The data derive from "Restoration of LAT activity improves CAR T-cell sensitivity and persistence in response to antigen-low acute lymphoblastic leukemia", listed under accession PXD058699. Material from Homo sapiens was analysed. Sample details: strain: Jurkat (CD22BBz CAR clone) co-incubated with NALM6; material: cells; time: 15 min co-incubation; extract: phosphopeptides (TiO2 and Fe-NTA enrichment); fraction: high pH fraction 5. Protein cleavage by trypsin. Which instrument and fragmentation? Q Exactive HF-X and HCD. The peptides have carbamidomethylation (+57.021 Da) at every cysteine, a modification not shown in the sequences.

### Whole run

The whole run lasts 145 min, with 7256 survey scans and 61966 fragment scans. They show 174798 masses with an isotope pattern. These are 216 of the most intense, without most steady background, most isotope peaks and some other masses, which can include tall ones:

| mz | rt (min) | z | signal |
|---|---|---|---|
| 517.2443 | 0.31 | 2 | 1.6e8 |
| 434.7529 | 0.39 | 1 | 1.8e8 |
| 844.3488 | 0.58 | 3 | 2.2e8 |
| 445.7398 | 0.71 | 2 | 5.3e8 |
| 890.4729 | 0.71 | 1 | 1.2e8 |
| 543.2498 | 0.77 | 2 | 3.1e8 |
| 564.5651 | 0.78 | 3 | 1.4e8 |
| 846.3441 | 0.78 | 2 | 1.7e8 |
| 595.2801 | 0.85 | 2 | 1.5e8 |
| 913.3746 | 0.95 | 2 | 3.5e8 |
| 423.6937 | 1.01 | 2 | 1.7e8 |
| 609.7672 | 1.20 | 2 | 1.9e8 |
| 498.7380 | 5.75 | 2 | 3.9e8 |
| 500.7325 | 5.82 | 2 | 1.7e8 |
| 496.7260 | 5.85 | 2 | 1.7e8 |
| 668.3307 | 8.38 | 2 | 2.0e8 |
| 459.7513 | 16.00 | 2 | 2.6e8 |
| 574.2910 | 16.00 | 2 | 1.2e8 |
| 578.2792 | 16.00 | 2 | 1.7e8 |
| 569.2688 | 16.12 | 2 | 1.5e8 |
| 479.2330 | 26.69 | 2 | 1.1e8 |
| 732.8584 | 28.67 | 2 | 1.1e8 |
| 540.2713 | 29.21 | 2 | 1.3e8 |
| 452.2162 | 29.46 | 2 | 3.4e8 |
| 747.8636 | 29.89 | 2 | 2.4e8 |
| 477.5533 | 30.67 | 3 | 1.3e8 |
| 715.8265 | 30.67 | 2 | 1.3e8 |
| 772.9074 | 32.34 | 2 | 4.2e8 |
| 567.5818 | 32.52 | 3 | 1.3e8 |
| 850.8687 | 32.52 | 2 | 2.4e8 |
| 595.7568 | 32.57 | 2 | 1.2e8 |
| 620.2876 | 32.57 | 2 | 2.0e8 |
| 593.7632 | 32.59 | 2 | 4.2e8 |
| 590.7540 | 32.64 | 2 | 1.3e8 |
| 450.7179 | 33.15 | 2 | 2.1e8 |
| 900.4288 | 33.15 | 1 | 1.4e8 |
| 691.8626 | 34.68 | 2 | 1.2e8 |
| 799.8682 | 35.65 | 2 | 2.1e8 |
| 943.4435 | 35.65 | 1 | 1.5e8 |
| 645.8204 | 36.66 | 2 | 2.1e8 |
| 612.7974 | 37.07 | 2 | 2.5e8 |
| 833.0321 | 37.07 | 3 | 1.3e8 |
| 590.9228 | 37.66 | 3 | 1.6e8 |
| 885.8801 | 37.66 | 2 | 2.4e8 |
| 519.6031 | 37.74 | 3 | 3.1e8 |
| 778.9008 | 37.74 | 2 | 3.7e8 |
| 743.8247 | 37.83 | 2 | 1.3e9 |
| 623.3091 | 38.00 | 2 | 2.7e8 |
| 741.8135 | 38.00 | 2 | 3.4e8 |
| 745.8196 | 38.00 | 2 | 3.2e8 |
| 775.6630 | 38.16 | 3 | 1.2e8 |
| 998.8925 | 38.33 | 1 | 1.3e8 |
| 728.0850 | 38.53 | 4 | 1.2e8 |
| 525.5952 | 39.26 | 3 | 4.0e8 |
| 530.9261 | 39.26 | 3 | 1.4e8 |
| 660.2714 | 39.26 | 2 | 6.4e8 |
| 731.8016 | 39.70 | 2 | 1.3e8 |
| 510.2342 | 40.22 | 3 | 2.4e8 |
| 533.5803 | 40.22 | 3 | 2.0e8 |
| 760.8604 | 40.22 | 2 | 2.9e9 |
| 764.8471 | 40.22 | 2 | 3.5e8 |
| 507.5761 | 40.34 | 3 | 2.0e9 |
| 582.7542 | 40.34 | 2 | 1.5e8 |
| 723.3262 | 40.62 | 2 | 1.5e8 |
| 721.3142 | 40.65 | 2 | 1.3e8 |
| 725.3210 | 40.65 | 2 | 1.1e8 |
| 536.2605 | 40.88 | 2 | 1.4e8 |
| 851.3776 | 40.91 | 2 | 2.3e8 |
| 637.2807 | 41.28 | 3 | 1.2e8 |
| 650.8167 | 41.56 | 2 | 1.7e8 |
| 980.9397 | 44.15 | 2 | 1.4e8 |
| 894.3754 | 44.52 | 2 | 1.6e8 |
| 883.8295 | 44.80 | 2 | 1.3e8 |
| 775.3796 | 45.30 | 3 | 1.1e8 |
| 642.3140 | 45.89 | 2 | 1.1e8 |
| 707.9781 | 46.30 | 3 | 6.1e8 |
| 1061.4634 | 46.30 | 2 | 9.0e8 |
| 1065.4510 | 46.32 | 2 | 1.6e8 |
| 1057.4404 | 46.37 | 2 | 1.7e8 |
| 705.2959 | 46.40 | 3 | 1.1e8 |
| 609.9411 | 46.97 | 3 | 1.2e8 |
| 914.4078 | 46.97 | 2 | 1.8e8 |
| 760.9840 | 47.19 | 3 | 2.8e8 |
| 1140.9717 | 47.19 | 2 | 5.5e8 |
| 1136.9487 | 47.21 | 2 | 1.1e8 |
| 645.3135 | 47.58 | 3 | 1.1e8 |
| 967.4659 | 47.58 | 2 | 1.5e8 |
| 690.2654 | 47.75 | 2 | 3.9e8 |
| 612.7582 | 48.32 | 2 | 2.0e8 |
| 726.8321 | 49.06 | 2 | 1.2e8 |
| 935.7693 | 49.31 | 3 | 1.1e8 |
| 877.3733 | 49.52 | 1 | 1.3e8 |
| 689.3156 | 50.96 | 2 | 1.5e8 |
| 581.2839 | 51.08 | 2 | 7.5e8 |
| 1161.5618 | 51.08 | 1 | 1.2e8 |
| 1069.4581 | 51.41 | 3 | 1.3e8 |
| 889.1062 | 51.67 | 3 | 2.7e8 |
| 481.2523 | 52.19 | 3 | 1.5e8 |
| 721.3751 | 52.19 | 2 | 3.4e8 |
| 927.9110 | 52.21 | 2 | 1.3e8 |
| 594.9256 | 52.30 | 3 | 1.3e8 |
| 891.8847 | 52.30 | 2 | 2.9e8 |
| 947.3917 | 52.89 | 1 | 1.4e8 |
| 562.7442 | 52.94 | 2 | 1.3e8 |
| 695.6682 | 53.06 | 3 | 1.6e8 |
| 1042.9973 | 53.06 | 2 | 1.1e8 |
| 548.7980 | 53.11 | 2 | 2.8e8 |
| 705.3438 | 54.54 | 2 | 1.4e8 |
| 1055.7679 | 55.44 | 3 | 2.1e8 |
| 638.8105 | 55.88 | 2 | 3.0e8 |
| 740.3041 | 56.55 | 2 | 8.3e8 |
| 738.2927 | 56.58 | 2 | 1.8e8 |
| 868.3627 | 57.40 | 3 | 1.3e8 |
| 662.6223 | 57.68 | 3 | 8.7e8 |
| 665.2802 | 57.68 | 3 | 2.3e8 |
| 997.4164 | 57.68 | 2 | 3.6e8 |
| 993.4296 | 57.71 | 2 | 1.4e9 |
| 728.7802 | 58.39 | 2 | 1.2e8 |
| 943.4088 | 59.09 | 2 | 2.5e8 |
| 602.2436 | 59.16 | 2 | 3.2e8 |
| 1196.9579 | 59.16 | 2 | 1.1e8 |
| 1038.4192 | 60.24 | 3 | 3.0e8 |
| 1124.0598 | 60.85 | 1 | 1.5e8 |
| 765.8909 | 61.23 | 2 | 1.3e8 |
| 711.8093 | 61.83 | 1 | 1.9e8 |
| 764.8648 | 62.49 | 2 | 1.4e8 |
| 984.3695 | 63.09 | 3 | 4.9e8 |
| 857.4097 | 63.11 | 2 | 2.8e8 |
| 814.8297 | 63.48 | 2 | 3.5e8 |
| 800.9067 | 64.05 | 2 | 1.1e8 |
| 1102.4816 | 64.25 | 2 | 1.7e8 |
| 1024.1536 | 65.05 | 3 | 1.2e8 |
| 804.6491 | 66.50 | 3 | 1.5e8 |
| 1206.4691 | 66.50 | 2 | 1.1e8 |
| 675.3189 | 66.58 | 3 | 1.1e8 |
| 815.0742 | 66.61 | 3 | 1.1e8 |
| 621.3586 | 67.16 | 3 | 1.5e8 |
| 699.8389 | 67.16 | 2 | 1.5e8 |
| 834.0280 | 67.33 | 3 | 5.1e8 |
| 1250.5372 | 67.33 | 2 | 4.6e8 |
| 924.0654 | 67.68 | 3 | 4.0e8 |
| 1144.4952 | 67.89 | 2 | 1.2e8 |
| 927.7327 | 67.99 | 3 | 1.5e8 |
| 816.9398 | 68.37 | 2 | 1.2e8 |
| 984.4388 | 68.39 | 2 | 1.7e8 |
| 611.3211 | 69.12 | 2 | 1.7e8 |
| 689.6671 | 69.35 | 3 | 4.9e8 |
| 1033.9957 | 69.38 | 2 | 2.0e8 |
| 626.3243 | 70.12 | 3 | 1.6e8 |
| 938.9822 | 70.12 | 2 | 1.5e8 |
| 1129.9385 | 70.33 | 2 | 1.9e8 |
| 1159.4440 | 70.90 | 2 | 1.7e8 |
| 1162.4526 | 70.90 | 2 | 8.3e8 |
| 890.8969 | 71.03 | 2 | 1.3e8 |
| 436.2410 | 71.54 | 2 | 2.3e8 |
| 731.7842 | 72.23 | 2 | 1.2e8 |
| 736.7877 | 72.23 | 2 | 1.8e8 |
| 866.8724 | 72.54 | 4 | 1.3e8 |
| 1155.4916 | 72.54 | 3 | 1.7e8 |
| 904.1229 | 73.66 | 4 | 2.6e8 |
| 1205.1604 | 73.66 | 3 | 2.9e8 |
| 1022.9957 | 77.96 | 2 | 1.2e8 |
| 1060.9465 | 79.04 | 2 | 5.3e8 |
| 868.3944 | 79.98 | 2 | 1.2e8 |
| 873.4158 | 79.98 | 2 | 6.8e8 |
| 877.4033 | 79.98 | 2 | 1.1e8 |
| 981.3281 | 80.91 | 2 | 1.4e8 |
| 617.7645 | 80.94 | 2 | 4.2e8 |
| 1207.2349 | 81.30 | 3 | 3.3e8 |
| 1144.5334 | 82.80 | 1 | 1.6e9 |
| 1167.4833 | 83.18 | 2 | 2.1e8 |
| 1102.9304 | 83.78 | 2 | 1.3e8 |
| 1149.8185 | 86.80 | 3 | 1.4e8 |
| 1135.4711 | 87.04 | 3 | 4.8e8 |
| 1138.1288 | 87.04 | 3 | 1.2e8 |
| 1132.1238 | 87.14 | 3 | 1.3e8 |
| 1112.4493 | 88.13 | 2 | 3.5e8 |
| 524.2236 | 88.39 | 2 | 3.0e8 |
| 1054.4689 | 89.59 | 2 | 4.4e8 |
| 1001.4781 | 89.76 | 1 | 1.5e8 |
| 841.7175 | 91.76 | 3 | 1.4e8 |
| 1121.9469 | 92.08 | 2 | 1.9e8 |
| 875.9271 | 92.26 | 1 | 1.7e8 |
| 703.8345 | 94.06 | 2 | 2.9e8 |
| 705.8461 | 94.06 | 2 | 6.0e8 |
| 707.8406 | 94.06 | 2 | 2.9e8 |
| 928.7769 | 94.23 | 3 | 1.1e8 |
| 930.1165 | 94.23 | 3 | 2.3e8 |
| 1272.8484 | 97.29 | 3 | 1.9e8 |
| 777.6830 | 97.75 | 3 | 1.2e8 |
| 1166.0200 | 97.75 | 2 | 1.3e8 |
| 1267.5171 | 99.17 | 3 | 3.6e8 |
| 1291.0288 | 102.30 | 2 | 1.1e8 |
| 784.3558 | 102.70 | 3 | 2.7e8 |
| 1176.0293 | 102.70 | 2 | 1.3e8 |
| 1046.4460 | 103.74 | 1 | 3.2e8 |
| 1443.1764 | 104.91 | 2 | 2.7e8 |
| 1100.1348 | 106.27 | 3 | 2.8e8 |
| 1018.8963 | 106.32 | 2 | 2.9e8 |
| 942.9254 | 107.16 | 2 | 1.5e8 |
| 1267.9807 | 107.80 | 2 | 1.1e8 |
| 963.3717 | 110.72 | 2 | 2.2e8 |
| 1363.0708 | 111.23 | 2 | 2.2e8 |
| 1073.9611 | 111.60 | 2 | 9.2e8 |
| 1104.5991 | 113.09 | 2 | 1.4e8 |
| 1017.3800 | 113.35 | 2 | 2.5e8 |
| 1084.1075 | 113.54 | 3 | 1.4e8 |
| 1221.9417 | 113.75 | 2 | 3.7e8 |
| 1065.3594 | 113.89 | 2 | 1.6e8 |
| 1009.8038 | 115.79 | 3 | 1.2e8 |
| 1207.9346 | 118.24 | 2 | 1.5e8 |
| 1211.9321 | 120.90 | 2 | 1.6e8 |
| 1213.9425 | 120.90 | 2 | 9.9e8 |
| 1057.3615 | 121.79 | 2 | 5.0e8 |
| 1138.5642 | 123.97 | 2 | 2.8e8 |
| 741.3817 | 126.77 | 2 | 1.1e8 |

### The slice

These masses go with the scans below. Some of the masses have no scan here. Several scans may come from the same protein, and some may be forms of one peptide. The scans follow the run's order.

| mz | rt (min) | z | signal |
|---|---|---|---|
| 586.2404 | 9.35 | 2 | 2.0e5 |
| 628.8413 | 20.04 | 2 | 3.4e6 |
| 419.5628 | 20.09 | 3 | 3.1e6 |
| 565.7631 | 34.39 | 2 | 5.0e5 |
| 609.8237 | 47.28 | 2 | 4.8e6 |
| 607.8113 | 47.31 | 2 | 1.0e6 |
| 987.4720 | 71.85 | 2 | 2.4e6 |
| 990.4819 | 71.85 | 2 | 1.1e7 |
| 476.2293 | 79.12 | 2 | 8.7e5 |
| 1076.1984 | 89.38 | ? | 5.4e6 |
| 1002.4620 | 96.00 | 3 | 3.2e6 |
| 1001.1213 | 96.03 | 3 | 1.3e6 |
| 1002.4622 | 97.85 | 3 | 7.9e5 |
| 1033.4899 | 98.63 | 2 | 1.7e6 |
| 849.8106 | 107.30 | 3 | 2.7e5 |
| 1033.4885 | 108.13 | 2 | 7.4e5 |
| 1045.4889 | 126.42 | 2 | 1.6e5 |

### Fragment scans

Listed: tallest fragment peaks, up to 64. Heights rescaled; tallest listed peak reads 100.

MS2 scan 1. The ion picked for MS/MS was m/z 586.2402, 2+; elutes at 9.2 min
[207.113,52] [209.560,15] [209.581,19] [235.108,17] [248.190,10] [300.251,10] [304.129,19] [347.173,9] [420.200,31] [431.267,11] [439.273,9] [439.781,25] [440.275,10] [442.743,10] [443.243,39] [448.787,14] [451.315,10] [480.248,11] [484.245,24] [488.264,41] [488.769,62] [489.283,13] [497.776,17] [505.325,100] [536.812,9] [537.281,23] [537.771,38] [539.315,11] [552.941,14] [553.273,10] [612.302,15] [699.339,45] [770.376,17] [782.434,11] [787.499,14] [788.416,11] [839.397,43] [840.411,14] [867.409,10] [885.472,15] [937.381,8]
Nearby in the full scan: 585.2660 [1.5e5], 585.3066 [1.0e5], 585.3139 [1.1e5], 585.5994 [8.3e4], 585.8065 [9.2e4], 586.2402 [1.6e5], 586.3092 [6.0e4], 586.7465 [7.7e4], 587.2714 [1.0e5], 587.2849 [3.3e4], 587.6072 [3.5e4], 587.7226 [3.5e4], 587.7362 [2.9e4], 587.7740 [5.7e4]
What each peak is:
484.245  y4+
612.302  y5+ +Q
699.339  y6+ +S
770.376  y7+ +A
937.381  y8+ +S[Phospho]
235.108  b2+ +SF
839.397  y8-H3PO4+
420.200  y8-H3PO4++
304.129  b3-H3PO4+
207.113  a2+
Best candidate: SFS[Phospho]ASQSTDR[Label:13C(6)] (very high)

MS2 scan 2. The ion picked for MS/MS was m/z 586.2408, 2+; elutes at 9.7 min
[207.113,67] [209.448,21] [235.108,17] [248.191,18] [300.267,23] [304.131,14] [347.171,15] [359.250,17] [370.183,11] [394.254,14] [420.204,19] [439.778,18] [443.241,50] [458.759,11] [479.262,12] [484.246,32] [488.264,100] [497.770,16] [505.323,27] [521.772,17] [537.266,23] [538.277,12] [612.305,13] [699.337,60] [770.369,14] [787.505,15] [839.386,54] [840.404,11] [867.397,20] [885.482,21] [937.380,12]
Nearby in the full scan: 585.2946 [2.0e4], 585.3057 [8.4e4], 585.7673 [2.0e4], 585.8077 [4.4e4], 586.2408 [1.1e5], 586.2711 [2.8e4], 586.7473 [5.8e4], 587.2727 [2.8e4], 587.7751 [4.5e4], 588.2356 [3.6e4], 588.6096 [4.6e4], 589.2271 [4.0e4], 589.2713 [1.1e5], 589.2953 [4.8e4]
Same precursor as scan 1 and at about the same time. The peaks in common include scan 1's b2+, y4+, y5+, y6+, y7+ and y8+.
What each peak is:
484.246  y4+
612.305  y5+ +Q
699.337  y6+ +S
770.369  y7+ +A
937.380  y8+ +S[Phospho]
235.108  b2+ +SF
420.204  y8-H3PO4++
304.131  b3-H3PO4+
207.113  a2+
Best candidate: SFS[Phospho]ASQSTDR[Label:13C(6)] (very high)

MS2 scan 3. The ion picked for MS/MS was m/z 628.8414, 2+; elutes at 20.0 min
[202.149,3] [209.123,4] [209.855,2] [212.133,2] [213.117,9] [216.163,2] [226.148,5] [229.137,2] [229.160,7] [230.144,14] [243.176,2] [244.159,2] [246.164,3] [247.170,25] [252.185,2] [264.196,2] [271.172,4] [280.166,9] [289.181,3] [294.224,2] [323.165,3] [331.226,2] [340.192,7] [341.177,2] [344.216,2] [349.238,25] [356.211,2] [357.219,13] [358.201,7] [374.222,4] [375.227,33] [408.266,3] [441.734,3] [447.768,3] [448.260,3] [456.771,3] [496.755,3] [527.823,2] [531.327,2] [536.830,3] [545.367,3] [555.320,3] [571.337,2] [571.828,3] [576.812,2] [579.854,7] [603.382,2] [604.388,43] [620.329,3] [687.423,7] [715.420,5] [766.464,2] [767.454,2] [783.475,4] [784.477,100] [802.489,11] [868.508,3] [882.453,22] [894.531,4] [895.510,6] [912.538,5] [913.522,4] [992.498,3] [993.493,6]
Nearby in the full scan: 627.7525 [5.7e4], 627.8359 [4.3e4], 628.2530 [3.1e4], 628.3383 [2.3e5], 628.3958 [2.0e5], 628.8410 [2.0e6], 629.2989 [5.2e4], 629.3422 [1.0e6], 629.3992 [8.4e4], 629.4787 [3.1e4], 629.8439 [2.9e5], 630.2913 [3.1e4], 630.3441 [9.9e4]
What each peak is:
294.224  y2+ +IR[Label:13C(6)]
408.266  y3+ +N
604.388  y5+ +PV
882.453  y7+ +PT[Phospho]
441.734  y7++
247.170  b2+ +NK[Label:2H(4)]
375.227  b3+ +Q
687.423  y6-H3PO4+
344.216  y6-H3PO4++
784.477  y7-H3PO4+
912.538  y8-H3PO4+
992.498  y8-H2O+
993.493  y8-NH3+
456.771  y8-H3PO4++
496.755  y8-H2O++
229.160  b2-H2O+
230.144  b2-NH3+
357.219  b3-H2O+
358.201  b3-NH3+
555.320  b5-H3PO4+
579.854  parent-H3PO4++
620.329  parent-NH3++
Best candidate: NK[Label:2H(4)]QPT[Phospho]PVNIR[Label:13C(6)] (very high)

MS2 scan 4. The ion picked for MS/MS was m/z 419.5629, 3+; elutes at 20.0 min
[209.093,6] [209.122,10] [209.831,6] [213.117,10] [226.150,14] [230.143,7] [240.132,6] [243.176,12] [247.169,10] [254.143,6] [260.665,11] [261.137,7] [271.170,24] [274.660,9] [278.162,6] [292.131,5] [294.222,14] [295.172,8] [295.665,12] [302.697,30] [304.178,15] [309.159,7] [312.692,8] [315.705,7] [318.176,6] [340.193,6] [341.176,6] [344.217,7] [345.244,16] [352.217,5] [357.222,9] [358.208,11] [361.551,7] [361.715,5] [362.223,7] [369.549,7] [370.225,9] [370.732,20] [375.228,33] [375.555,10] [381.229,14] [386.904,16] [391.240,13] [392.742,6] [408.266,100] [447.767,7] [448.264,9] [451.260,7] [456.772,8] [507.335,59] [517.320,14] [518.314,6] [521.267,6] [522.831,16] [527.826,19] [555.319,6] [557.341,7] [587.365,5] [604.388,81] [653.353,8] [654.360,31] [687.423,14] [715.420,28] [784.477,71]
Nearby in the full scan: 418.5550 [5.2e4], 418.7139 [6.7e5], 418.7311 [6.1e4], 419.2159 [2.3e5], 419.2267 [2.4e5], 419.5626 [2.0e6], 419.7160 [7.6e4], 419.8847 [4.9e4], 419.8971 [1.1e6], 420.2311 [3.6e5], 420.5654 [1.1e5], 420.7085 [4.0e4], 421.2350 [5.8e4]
The same neutral mass as scan 3, at another charge and at about the same time. Recurring here: scan 3's b2+, b3+, y2+, y3+ and y5+.
What each peak is:
294.222  y2+ +IR[Label:13C(6)]
408.266  y3+ +N
507.335  y4+ +V
604.388  y5+ +P
302.697  y5++
247.169  b2+ +NK[Label:2H(4)]
375.228  b3+ +Q
391.240  y3-NH3+
587.365  y5-NH3+
687.423  y6-H3PO4+
344.217  y6-H3PO4++
784.477  y7-H3PO4+
392.742  y7-H3PO4++
456.772  y8-H3PO4++
522.831  y9-H3PO4++
230.143  b2-NH3+
357.222  b3-H2O+
555.319  b5-H3PO4+
278.162  b5-H3PO4++
386.904  parent-H3PO4+++
Best candidate: NK[Label:2H(4)]QPT[Phospho]PVNIR[Label:13C(6)] (very high)

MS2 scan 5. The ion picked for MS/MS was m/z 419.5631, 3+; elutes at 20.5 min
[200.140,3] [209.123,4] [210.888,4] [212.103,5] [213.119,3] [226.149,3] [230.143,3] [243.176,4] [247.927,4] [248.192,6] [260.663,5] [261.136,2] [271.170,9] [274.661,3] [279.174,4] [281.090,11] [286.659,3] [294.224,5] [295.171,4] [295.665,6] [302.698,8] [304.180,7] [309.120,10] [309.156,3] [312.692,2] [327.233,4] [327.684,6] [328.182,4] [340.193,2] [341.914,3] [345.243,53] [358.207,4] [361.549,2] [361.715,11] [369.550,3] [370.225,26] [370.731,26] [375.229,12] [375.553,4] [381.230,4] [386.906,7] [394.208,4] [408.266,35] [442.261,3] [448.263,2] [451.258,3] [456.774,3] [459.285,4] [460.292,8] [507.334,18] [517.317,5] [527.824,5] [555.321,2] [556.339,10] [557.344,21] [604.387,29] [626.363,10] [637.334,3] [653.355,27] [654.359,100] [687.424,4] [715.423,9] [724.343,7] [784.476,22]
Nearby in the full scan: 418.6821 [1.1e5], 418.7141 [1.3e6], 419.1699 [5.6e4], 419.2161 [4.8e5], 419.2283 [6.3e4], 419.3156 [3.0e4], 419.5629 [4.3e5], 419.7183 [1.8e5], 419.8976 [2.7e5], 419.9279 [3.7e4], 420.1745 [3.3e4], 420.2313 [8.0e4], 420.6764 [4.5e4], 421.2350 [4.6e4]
The same precursor as scan 4 and at about the same time. Shared peaks include that scan's b3+, y2+, y3+, y4+, y5+ and y5++.
What each peak is:
294.224  y2+ +IR[Label:13C(6)]
408.266  y3+ +N
507.334  y4+ +V
604.387  y5+ +P
302.698  y5++
375.229  b3+ +NK[Label:2H(4)]Q
687.424  y6-H3PO4+
784.476  y7-H3PO4+
456.774  y8-H3PO4++
230.143  b2-NH3+
555.321  b5-H3PO4+
386.906  parent-H3PO4+++
Best candidate: NK[Label:2H(4)]QPT[Phospho]PVNIR[Label:13C(6)] (very high)

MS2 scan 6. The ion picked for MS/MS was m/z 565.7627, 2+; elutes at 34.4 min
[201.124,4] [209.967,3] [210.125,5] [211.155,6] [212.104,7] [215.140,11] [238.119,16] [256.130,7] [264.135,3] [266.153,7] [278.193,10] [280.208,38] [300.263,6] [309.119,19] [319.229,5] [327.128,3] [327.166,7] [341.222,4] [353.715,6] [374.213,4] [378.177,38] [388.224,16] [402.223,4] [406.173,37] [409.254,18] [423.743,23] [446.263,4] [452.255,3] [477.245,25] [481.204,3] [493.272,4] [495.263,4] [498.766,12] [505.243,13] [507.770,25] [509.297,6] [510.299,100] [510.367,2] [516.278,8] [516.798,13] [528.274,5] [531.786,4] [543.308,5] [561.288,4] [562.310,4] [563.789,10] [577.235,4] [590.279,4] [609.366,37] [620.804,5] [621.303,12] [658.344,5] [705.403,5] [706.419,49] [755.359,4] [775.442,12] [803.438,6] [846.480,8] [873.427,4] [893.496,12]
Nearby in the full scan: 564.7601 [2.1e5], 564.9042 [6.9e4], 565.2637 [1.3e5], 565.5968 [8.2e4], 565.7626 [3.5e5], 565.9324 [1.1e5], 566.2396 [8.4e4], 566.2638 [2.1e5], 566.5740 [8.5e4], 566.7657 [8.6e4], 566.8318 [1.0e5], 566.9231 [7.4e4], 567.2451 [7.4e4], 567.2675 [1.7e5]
What each peak is:
280.208  y2+ +VR[Label:13C(6)]
409.254  y3+ +E
510.299  y4+ +T
609.366  y5+ +V
706.419  y6+ +P
353.715  y6++
873.427  y7+ +S[Phospho]
493.272  y4-NH3+
775.442  y7-H3PO4+
388.224  y7-H3PO4++
846.480  y8-H3PO4+
423.743  y8-H3PO4++
452.255  y9-H3PO4++
327.128  b4-H3PO4+
201.124  VT internal
Best candidate: EGAS[Phospho]PVTEVR[Label:13C(6)] (very high)

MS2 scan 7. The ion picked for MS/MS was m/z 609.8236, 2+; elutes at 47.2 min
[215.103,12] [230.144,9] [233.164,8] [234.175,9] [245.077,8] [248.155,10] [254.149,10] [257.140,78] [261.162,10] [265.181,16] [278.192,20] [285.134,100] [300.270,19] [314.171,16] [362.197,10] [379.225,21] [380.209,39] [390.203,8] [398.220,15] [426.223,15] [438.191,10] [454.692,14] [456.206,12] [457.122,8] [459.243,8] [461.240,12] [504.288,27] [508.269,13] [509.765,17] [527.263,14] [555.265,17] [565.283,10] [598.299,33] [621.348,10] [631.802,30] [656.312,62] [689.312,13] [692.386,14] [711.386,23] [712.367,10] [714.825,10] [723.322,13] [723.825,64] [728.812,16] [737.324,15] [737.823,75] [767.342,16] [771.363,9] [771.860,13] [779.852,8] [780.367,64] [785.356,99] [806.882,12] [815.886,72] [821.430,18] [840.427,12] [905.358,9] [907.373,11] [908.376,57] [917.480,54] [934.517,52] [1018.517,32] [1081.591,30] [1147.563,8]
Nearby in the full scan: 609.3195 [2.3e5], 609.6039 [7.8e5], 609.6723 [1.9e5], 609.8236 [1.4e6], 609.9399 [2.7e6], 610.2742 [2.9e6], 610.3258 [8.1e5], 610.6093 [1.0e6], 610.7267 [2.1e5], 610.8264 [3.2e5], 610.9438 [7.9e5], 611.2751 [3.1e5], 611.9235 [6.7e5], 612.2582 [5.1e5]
What each peak is:
265.181  y2+ +NK[Label:2H(4)]
379.225  y3+ +N
508.269  y4+ +E
621.348  y5+ +I
692.386  y6+ +A
821.430  y7+ +E
934.517  y8+ +L
1081.591  y9+ +F
285.134  b2+ +HF
398.220  b3+ +L
527.263  b4+ +E
598.299  b5+ +A
711.386  b6+ +I
840.427  b7+ +E
248.155  y2-NH3+
362.197  y3-NH3+
917.480  y8-NH3+
459.243  y8-NH3++
380.209  b3-H2O+
257.140  a2+
314.171  LEA internal
390.203  FLE internal
461.240  FLEA internal
Best candidate: HFLEAIENNK[Label:2H(4)] (very high)

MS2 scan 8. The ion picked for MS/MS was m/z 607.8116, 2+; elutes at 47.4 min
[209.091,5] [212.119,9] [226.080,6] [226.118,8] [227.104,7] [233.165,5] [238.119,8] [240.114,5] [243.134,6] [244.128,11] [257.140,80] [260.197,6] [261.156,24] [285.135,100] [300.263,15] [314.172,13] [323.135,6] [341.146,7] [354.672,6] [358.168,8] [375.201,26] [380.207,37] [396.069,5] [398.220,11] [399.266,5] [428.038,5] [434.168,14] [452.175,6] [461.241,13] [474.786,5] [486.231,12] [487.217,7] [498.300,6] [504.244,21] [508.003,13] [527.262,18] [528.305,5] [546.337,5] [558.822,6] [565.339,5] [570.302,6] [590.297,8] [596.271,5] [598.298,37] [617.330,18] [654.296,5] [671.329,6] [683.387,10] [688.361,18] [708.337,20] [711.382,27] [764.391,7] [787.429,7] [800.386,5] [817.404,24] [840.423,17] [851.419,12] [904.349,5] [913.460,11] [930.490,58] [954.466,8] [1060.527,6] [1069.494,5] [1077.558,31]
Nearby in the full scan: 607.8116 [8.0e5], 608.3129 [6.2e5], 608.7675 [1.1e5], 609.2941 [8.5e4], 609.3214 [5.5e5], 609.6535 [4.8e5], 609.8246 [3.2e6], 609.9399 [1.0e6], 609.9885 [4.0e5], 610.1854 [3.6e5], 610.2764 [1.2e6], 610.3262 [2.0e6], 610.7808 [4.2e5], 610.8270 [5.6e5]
Relative to scan 7, the neutral mass is about 4.02 Da lighter. Recurring here: scan 7's b2+, b3+, b4+, b5+, b6+ and b7+. Moved by the same mass: that scan's y2+ to 261.156, y3+ to 375.201, y4+ to 504.244, y5+ to 617.330, y6+ to 688.361.
What each peak is:
261.156  y2+ +NK
375.201  y3+ +N
504.244  y4+ +E
617.330  y5+ +I
688.361  y6+ +A
817.404  y7+ +E
930.490  y8+ +L
1077.558  y9+ +F
285.135  b2+ +HF
398.220  b3+ +L
527.262  b4+ +E
598.298  b5+ +A
711.382  b6+ +I
840.423  b7+ +E
954.466  b8+ +N
244.128  y2-NH3+
358.168  y3-NH3+
486.231  y4-H2O+
487.217  y4-NH3+
671.329  y6-NH3+
800.386  y7-NH3+
913.460  y8-NH3+
1060.527  y9-NH3+
380.207  b3-H2O+
257.140  a2+
570.302  a5+
683.387  a6+
243.134  LE internal
314.172  LEA internal
461.241  FLEA internal
Best candidate: HFLEAIENNK (very high)

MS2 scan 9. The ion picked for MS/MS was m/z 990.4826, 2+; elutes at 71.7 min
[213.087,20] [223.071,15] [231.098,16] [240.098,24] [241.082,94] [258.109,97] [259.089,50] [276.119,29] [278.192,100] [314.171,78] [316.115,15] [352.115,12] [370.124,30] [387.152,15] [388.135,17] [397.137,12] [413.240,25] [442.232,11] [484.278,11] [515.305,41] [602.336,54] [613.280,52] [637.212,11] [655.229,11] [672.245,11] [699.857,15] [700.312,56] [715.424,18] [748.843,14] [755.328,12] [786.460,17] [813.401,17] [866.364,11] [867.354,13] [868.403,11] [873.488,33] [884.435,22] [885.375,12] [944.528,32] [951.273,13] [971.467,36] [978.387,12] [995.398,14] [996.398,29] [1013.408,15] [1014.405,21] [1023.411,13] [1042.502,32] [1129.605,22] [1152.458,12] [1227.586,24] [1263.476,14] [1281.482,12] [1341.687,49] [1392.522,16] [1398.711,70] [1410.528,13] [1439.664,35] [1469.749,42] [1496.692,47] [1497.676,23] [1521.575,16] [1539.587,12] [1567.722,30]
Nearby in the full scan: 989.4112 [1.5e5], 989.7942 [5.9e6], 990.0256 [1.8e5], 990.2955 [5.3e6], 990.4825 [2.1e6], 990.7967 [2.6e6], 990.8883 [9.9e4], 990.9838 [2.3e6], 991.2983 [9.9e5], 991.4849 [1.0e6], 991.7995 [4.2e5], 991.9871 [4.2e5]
What each peak is:
278.192  y2+ +PR[Label:13C(6)]
613.280  y5+ +PAS[Phospho]
700.312  y6+ +S
813.401  y7+ +I
884.435  y8+ +A
971.467  y9+ +S
1042.502  y10+ +A
1227.586  y12+ +GQ
1439.664  y14+ +PD
1496.692  y15+ +G
748.843  y15++
1567.722  y16+ +A
314.171  b3+ +ALE
413.240  b4+ +V
484.278  b5+ +A
515.305  y5-H3PO4+
602.336  y6-H3PO4+
715.424  y7-H3PO4+
786.460  y8-H3PO4+
873.488  y9-H3PO4+
944.528  y10-H3PO4+
1129.605  y12-H3PO4+
1341.687  y14-H3PO4+
1398.711  y15-H3PO4+
699.857  y15-H3PO4++
1469.749  y16-H3PO4+
213.087  PD internal
Best candidate: ALEVAGPDGQASAISPAS[Phospho]PR[Label:13C(6)] (very high)

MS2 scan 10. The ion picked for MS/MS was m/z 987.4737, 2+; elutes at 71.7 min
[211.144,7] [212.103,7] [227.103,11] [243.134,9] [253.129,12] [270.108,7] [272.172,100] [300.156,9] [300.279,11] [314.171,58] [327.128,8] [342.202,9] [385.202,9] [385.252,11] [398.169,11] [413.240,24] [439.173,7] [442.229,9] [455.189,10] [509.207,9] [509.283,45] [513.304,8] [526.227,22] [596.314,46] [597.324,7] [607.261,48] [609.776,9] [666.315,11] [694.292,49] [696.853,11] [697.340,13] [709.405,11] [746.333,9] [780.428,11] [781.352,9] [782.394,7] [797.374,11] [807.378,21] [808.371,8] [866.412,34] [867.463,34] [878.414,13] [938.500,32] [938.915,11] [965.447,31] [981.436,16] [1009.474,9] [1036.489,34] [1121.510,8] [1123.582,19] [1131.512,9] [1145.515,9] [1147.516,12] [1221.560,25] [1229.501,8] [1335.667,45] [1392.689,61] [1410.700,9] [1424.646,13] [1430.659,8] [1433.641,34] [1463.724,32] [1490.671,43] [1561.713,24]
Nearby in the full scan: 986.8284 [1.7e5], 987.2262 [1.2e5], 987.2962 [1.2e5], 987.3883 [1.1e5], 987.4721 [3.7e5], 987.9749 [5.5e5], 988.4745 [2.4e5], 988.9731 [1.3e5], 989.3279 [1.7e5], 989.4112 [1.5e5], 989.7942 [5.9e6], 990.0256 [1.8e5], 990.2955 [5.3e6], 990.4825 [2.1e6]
Against scan 9, this peptide measures about 6.02 Da lighter. The peaks in common include scan 9's b3+ and b4+. Shifted by that mass: scan 9's y2+ to 272.172, y5+ to 607.261, y6+ to 694.292, y7+ to 807.378, y8+ to 878.414.
What each peak is:
272.172  y2+ +PR
439.173  y3+ +S[Phospho]
607.261  y5+ +PA
694.292  y6+ +S
807.378  y7+ +I
878.414  y8+ +A
965.447  y9+ +S
1036.489  y10+ +A
1221.560  y12+ +GQ
1433.641  y14+ +PD
1490.671  y15+ +G
1561.713  y16+ +A
781.352  y16++
314.171  b3+ +ALE
413.240  b4+ +V
509.283  y5-H3PO4+
596.314  y6-H3PO4+
709.405  y7-H3PO4+
780.428  y8-H3PO4+
867.463  y9-H3PO4+
1147.516  y11-NH3+
1123.582  y12-H3PO4+
1335.667  y14-H3PO4+
1392.689  y15-H3PO4+
696.853  y15-H3PO4++
1463.724  y16-H3PO4+
243.134  LE internal
270.108  GPD internal
300.156  EVA internal
327.128  GPDG internal
342.202  LEV internal
398.169  PDGQ internal
Best candidate: ALEVAGPDGQASAISPAS[Phospho]PR (very high)

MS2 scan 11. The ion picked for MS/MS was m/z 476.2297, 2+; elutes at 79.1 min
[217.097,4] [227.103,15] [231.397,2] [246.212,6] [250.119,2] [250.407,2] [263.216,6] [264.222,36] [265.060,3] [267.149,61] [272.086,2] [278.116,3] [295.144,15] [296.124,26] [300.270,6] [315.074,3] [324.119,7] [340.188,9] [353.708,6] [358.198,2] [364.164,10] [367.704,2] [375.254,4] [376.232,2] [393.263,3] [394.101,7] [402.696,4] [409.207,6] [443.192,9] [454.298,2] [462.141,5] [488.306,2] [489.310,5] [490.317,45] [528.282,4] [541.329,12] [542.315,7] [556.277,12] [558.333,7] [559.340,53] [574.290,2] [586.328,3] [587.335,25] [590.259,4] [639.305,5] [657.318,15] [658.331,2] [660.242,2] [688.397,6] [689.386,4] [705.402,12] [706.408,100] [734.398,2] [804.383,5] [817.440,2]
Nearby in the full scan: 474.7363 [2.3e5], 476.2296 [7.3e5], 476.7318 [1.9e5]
What each peak is:
264.222  y2+ +LK[Label:2H(4)]
393.263  y3+ +E
490.317  y4+ +P
657.318  y5+ +S[Phospho]
804.383  y6+ +F
402.696  y6++
295.144  b2+ +FF
462.141  b3+ +S[Phospho]
246.212  y2-H2O+
375.254  y3-H2O+
559.340  y5-H3PO4+
639.305  y5-H2O+
706.408  y6-H3PO4+
353.708  y6-H3PO4++
364.164  b3-H3PO4+
590.259  b5-H3PO4+
267.149  a2+
227.103  PE internal
265.060  S[Phospho]P internal
315.074  FS[Phospho] internal
340.188  PEL internal
394.101  S[Phospho]PE internal
Best candidate: FFS[Phospho]PELK[Label:2H(4)] (very high)

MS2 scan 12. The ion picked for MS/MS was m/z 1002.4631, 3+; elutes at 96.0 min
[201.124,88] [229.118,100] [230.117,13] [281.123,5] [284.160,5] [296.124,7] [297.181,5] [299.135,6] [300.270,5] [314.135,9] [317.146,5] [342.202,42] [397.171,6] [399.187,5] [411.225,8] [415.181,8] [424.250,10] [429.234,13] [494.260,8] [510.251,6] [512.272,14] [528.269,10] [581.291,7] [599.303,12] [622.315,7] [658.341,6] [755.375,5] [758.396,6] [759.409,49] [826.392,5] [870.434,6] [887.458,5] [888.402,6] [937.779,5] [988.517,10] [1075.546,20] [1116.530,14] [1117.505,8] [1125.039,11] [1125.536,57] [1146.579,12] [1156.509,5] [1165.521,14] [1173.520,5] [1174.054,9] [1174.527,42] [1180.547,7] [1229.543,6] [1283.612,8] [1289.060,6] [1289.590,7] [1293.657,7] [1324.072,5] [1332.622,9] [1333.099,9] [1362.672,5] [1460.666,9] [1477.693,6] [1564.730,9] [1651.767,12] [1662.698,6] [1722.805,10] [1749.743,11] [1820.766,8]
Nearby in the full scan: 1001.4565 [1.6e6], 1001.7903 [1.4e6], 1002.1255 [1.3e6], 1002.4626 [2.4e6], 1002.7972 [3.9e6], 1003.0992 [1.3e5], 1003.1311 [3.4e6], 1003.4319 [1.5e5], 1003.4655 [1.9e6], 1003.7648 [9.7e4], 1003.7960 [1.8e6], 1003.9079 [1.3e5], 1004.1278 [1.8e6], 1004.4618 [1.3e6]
What each peak is:
424.250  y3+ +SWK[Label:2H(4)]
759.409  y6+ +PTH
887.458  y7+ +Q
988.517  y8+ +T
1075.546  y9+ +S
1146.579  y10+ +A
1293.657  y11+ +F
1460.666  y12+ +S[Phospho]
1662.698  y14+ +SD
1749.743  y15+ +S
1820.766  y16+ +A
1174.527  y21++
1289.060  y23++ +TQ
229.118  b2+ +DL
342.202  b3+ +L
429.234  b4+ +S
658.341  b6+ +TQ
870.434  y7-NH3+
1362.672  y12-H3PO4+
1477.693  y13-H3PO4+
1564.730  y14-H3PO4+
1651.767  y15-H3PO4+
826.392  y15-H3PO4++
1722.805  y16-H3PO4+
1125.536  y21-H3PO4++
1165.521  y21-H2O++
1229.543  y22-H2O++
1283.612  y24-H3PO4++
1324.072  y24-NH3++
411.225  b4-H2O+
512.272  b5-H2O+
201.124  a2+
296.124  PSE-H2O internal
299.135  STQ-H2O internal
314.135  PSE internal
317.146  STQ internal
415.181  PSET internal
528.269  PSETL internal
599.303  PSETLA internal
Best candidate: DLLSTQPSETLASSDS[Phospho]FASTQPTHSWK[Label:2H(4)] (high); alternatively DLLSTQPSETLASS[Phospho]DSFASTQPTHSWK[Label:2H(4)] (very low)
Positional isomers that this scan does not fully resolve.

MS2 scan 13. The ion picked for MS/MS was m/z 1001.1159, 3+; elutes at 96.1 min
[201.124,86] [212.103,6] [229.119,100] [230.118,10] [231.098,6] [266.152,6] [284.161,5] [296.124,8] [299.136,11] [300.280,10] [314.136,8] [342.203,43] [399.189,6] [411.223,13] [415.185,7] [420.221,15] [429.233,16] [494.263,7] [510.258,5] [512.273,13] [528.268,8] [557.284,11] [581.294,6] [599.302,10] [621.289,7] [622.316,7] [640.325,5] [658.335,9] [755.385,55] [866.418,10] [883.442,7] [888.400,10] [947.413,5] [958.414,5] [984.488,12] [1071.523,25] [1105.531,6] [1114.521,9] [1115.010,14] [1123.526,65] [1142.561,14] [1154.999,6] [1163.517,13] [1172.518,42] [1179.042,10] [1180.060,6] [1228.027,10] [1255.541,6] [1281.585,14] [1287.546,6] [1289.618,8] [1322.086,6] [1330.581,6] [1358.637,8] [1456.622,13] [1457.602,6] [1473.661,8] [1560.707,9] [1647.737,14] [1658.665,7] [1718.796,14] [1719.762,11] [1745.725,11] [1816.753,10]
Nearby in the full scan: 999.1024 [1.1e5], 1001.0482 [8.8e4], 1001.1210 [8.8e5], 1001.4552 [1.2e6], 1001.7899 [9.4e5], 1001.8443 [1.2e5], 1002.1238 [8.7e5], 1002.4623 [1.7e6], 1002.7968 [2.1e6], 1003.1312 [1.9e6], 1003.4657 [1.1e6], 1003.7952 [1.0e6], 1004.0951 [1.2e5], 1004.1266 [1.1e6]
Against scan 12, the neutral mass is about 4.04 Da lighter. Shared peaks include that scan's b2+, b3+, b4+ and b6+. Moved by the same mass: scan 12's y8+ to 984.488, y9+ to 1071.523, y10+ to 1142.561, y11+ to 1289.618, y12+ to 1456.622.
What each peak is:
420.221  y3+ +SWK
557.284  y4+ +H
883.442  y7+ +QPT
984.488  y8+ +T
1071.523  y9+ +S
1142.561  y10+ +A
1289.618  y11+ +F
1456.622  y12+ +S[Phospho]
1658.665  y14+ +SD
1745.725  y15+ +S
1816.753  y16+ +A
1172.518  y21++
1330.581  y24++ +STQ
229.119  b2+ +DL
342.203  b3+ +L
429.233  b4+ +S
658.335  b6+ +TQ
755.385  b7+ +P
866.418  y7-NH3+
1358.637  y12-H3PO4+
1473.661  y13-H3PO4+
1560.707  y14-H3PO4+
1647.737  y15-H3PO4+
1718.796  y16-H3PO4+
1123.526  y21-H3PO4++
1163.517  y21-H2O++
1228.027  y22-NH3++
1281.585  y24-H3PO4++
411.223  b4-H2O+
512.273  b5-H2O+
640.325  b6-H2O+
201.124  a2+
231.098  ET internal
296.124  PSE-H2O internal
314.136  PSE internal
415.185  PSET internal
528.268  PSETL internal
599.302  PSETLA internal
Best candidate: DLLSTQPSETLASSDS[Phospho]FASTQPTHSWK (high)

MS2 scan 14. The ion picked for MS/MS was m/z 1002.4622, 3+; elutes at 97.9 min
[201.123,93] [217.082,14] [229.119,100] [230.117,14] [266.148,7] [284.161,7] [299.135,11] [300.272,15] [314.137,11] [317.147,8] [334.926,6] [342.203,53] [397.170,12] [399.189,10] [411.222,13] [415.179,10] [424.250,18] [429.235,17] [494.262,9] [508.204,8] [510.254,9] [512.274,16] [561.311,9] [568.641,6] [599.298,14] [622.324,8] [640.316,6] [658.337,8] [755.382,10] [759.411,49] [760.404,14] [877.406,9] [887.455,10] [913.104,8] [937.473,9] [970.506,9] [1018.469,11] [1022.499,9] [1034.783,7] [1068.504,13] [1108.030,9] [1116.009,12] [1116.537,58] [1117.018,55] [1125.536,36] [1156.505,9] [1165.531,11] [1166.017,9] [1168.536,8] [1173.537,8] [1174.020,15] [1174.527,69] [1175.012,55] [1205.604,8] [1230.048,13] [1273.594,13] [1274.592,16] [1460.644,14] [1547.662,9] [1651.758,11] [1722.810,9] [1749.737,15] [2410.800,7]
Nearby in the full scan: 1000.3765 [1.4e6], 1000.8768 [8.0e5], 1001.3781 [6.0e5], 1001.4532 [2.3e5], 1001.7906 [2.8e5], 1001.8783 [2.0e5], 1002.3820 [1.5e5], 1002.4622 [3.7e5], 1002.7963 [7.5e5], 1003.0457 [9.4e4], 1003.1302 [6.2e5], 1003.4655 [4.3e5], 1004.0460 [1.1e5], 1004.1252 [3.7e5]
The same precursor as scan 12, but 2 min later. A modification may sit on another residue here, which would move the fragments between the two sites. Shared peaks include that scan's b4+, b6+, y3+, y6+, y7+, y12+, y15+ and y21++.
What each peak is:
424.250  y3+ +SWK[Label:2H(4)]
561.311  y4+ +H
759.411  y6+ +PT
887.455  y7+ +Q
1460.644  y12+
1749.737  y15+ +SSD
1174.527  y21++
229.119  b2+ +DL
342.203  b3+ +L
429.235  b4+ +S
658.337  b6+ +TQ
755.382  b7+ +P
970.506  y8-H3PO4+
1651.758  y15-H3PO4+
1722.810  y16-H3PO4+
1125.536  y21-H3PO4++
1165.531  y21-H2O++
1166.017  y21-NH3++
1230.048  y22-NH3++
411.222  b4-H2O+
512.274  b5-H2O+
201.123  a2+
217.082  SE internal
299.135  STQ-H2O internal
314.137  PSE internal
317.147  STQ internal
Best candidate: DLLSTQPSETLASSDSFAST[Phospho]QPTHSWK[Label:2H(4)] (low); alternatively DLLSTQPSETLASSDSFAS[Phospho]TQPTHSWK[Label:2H(4)] (very low); alternatively DLLSTQPSETLASSDS[Phospho]FASTQPTHSWK[Label:2H(4)] (very low)
Positional isomers that this scan does not fully resolve.

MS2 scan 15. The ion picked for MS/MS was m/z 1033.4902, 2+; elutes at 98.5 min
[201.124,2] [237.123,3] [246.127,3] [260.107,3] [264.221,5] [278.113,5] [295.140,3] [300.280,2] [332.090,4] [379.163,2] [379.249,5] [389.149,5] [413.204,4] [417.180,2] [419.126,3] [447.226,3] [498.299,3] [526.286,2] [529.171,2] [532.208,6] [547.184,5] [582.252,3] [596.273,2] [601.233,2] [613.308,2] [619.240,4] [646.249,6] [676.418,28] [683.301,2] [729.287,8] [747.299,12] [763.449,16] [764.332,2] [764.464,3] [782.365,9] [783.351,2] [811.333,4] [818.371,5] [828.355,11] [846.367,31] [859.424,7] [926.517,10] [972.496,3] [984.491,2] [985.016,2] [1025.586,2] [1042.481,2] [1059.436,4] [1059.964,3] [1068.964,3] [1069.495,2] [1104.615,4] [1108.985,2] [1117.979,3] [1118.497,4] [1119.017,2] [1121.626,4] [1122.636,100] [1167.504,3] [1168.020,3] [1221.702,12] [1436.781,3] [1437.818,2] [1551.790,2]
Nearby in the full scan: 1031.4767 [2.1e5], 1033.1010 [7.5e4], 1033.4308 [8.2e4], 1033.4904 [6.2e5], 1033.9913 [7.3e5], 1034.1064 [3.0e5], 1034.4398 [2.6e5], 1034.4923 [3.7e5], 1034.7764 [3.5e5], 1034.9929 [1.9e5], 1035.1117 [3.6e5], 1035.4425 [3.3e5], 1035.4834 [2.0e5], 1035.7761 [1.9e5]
What each peak is:
264.221  y2+ +LK[Label:2H(4)]
379.249  y3+ +D
676.418  y6+ +PSI
763.449  y7+ +S
926.517  y8+ +Y
1025.586  y9+ +V
1122.636  y10+ +P
1221.702  y11+ +V
1436.781  y13+ +SQ
201.124  b2+ +SL
1104.615  y10-H2O+
417.180  b4-H3PO4+
532.208  b5-H3PO4+
619.240  b6-H3PO4+
747.299  b7-H3PO4+
846.367  b8-H3PO4+
1042.481  b10-H3PO4+
984.491  parent-H3PO4++
413.204  PSID internal
447.226  PVYS internal
526.286  PSIDL internal
Best candidate: SLS[Phospho]M[Oxidation]DSQVPVYSPSIDLK[Label:2H(4)] (moderate); alternatively S[Phospho]LSM[Oxidation]DSQVPVYSPSIDLK[Label:2H(4)] (very low); alternatively SLSM[Oxidation]DS[Phospho]QVPVYSPSIDLK[Label:2H(4)] (very low)
Positional isomers that this scan does not fully resolve.

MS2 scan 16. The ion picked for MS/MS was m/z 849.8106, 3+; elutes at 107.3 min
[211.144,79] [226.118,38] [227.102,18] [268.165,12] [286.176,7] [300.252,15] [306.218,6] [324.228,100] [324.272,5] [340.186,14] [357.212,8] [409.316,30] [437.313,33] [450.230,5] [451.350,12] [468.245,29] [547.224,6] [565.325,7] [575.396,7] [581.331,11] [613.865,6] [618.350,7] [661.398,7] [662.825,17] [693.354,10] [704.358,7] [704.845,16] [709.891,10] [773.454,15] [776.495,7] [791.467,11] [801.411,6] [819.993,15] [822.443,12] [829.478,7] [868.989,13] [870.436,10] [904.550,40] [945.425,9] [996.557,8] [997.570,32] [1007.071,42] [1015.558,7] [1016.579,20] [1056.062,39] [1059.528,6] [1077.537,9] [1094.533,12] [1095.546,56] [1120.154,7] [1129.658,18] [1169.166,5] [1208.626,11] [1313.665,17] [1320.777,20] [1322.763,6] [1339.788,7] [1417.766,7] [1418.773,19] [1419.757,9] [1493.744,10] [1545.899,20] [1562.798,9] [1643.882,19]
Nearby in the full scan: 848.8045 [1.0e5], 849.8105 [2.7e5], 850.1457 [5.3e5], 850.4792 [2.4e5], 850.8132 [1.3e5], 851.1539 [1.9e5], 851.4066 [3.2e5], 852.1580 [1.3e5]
What each peak is:
451.350  y4+
618.350  y5+ +S[Phospho]
870.436  y7+ +HD
1095.546  y9+ +PQ
1208.626  y10+ +L
1418.773  y12+ +PL
709.891  y12++
1643.882  y14+ +PQ
822.443  y14++
1056.062  y18++
1169.166  y20++ +LL
211.144  b2+ +LP
324.228  b3+ +L
437.313  b4+ +L
776.495  b7+ +PEL
904.550  b8+ +Q
1129.658  b10+ +PQ
1339.788  b12+ +PL
997.570  y9-H3PO4+
1077.537  y9-H2O+
1320.777  y12-H3PO4+
1545.899  y14-H3PO4+
773.454  y14-H3PO4++
1007.071  y18-H3PO4++
1120.154  y20-H3PO4++
306.218  b3-H2O+
1322.763  b12-NH3+
409.316  a4+
226.118  QP internal
227.102  PE internal
340.186  LPE internal
468.245  PELQ internal
693.354  PELQPQ internal
Best candidate: LPLLPELQPQPLLPQHDS[Phospho]PAK[Label:2H(4)]K[Label:2H(4)] (very high)

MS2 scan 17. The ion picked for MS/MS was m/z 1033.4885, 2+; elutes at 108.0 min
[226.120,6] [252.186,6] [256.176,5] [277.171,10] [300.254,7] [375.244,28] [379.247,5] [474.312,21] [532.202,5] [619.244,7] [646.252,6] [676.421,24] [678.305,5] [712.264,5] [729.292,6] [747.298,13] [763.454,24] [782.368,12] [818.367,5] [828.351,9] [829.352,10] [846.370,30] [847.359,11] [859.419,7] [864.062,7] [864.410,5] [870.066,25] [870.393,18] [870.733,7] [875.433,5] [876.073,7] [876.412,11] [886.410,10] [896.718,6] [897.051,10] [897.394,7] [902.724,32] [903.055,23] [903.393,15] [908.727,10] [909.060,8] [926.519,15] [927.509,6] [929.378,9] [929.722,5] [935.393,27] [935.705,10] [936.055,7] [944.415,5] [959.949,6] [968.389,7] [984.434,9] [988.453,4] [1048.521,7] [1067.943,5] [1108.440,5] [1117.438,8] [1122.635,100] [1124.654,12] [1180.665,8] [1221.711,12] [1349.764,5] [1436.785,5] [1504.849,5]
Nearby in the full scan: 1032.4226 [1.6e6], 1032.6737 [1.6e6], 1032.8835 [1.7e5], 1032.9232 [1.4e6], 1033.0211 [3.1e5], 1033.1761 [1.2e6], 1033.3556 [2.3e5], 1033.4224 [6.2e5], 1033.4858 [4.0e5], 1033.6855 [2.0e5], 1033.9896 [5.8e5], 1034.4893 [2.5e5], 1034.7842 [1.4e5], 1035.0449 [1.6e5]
What each peak is:
379.247  y3+ +DLK[Label:2H(4)]
676.421  y6+ +PSI
763.454  y7+ +S
926.519  y8+ +Y
1122.635  y10+ +PV
1221.711  y11+ +V
1349.764  y12+ +Q
1436.785  y13+ +S
532.202  b5-H3PO4+
619.244  b6-H3PO4+
747.298  b7-H3PO4+
846.370  b8-H3PO4+
Best candidate: S[Phospho]LSM[Oxidation]DSQVPVYSPSIDLK[Label:2H(4)] (moderate); alternatively SLS[Phospho]M[Oxidation]DSQVPVYSPSIDLK[Label:2H(4)] (very low)
Positional isomers that this scan does not fully resolve.

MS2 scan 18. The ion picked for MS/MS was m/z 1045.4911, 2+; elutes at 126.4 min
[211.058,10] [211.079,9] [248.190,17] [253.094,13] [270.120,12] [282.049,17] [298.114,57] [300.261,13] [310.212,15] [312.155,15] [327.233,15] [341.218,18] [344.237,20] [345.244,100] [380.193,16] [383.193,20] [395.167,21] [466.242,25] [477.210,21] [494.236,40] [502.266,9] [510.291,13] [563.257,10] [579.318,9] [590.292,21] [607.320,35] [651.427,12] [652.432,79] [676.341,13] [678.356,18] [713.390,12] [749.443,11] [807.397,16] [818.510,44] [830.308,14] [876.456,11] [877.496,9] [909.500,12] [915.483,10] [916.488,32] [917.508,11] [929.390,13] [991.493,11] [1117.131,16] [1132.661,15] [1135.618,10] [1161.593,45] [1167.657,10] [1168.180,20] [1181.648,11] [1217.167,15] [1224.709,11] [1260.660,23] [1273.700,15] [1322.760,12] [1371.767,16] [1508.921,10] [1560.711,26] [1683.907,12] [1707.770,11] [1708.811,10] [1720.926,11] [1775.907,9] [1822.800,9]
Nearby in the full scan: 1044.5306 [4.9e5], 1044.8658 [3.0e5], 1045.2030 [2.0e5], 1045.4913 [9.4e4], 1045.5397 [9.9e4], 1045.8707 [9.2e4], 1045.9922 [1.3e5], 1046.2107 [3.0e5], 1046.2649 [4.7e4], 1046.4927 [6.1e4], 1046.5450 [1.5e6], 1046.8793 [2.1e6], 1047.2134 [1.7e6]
What each peak is:
563.257  y4+
676.341  y5+ +L
876.456  y7+ +SI
991.493  y8+ +D
1161.593  y10+ +GI
1260.660  y11+ +V
1560.711  y13+ +GY[Phospho]
1707.770  y14+ +F
1822.800  y15+ +D
383.193  b4+
830.308  b7+ +FGY[Phospho]
929.390  b8+ +V
Best candidate: APVDFGY[Phospho]VGIDSILEQMR (very high)

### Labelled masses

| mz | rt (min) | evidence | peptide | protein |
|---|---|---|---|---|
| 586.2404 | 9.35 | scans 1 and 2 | SFS[Phospho]ASQSTDR[Label:13C(6)] | ZBTB21 |
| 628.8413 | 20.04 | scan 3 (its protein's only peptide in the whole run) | NK[Label:2H(4)]QPT[Phospho]PVNIR[Label:13C(6)] | CHTOP (rests on one peptide) |
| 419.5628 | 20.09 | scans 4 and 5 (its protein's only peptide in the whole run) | NK[Label:2H(4)]QPT[Phospho]PVNIR[Label:13C(6)] | CHTOP (rests on one peptide) |
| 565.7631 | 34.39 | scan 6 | EGAS[Phospho]PVTEVR[Label:13C(6)] | ZBTB21 |
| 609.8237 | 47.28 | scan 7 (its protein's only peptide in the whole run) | HFLEAIENNK[Label:2H(4)] | ZC3H15 (rests on one peptide) |
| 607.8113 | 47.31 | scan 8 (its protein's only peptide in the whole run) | HFLEAIENNK | ZC3H15 (rests on one peptide) |
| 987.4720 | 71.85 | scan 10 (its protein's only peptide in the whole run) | ALEVAGPDGQASAISPAS[Phospho]PR | BRME1 (rests on one peptide) |
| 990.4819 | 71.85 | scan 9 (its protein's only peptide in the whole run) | ALEVAGPDGQASAISPAS[Phospho]PR[Label:13C(6)] | BRME1 (rests on one peptide) |
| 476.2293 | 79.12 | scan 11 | FFS[Phospho]PELK[Label:2H(4)] | ZBTB21 |
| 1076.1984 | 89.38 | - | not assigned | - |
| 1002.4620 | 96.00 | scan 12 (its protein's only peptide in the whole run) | DLLSTQPSETLASSDS[Phospho]FASTQPTHSWK[Label:2H(4)] (site uncertain) | SMNDC1 (rests on one peptide) |
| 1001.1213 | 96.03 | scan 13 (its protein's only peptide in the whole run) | DLLSTQPSETLASSDS[Phospho]FASTQPTHSWK | SMNDC1 (rests on one peptide) |
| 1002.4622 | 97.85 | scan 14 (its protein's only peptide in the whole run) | DLLSTQPSETLASSDSFAST[Phospho]QPTHSWK[Label:2H(4)] (site uncertain) | SMNDC1 (rests on one peptide) |
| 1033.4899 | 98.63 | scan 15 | SLS[Phospho]M[Oxidation]DSQVPVYSPSIDLK[Label:2H(4)] (site uncertain) | ZBTB21 |
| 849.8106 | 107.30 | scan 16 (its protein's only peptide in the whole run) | LPLLPELQPQPLLPQHDS[Phospho]PAK[Label:2H(4)]K[Label:2H(4)] | PANK1 (rests on one peptide) |
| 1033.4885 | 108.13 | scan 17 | S[Phospho]LSM[Oxidation]DSQVPVYSPSIDLK[Label:2H(4)] (site uncertain) | ZBTB21 |
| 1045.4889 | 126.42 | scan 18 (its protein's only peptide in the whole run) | APVDFGY[Phospho]VGIDSILEQMR | SEPTIN9 (rests on one peptide) |

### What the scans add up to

- Scans 1, 2, 6, 11, 15 and 17: 4 peptides of Zinc finger and BTB domain-containing protein 21 (ZBTB21, Q9ULJ3). These scans cover residues 343-360, 409-428 and 757-763 of its 1066 residues.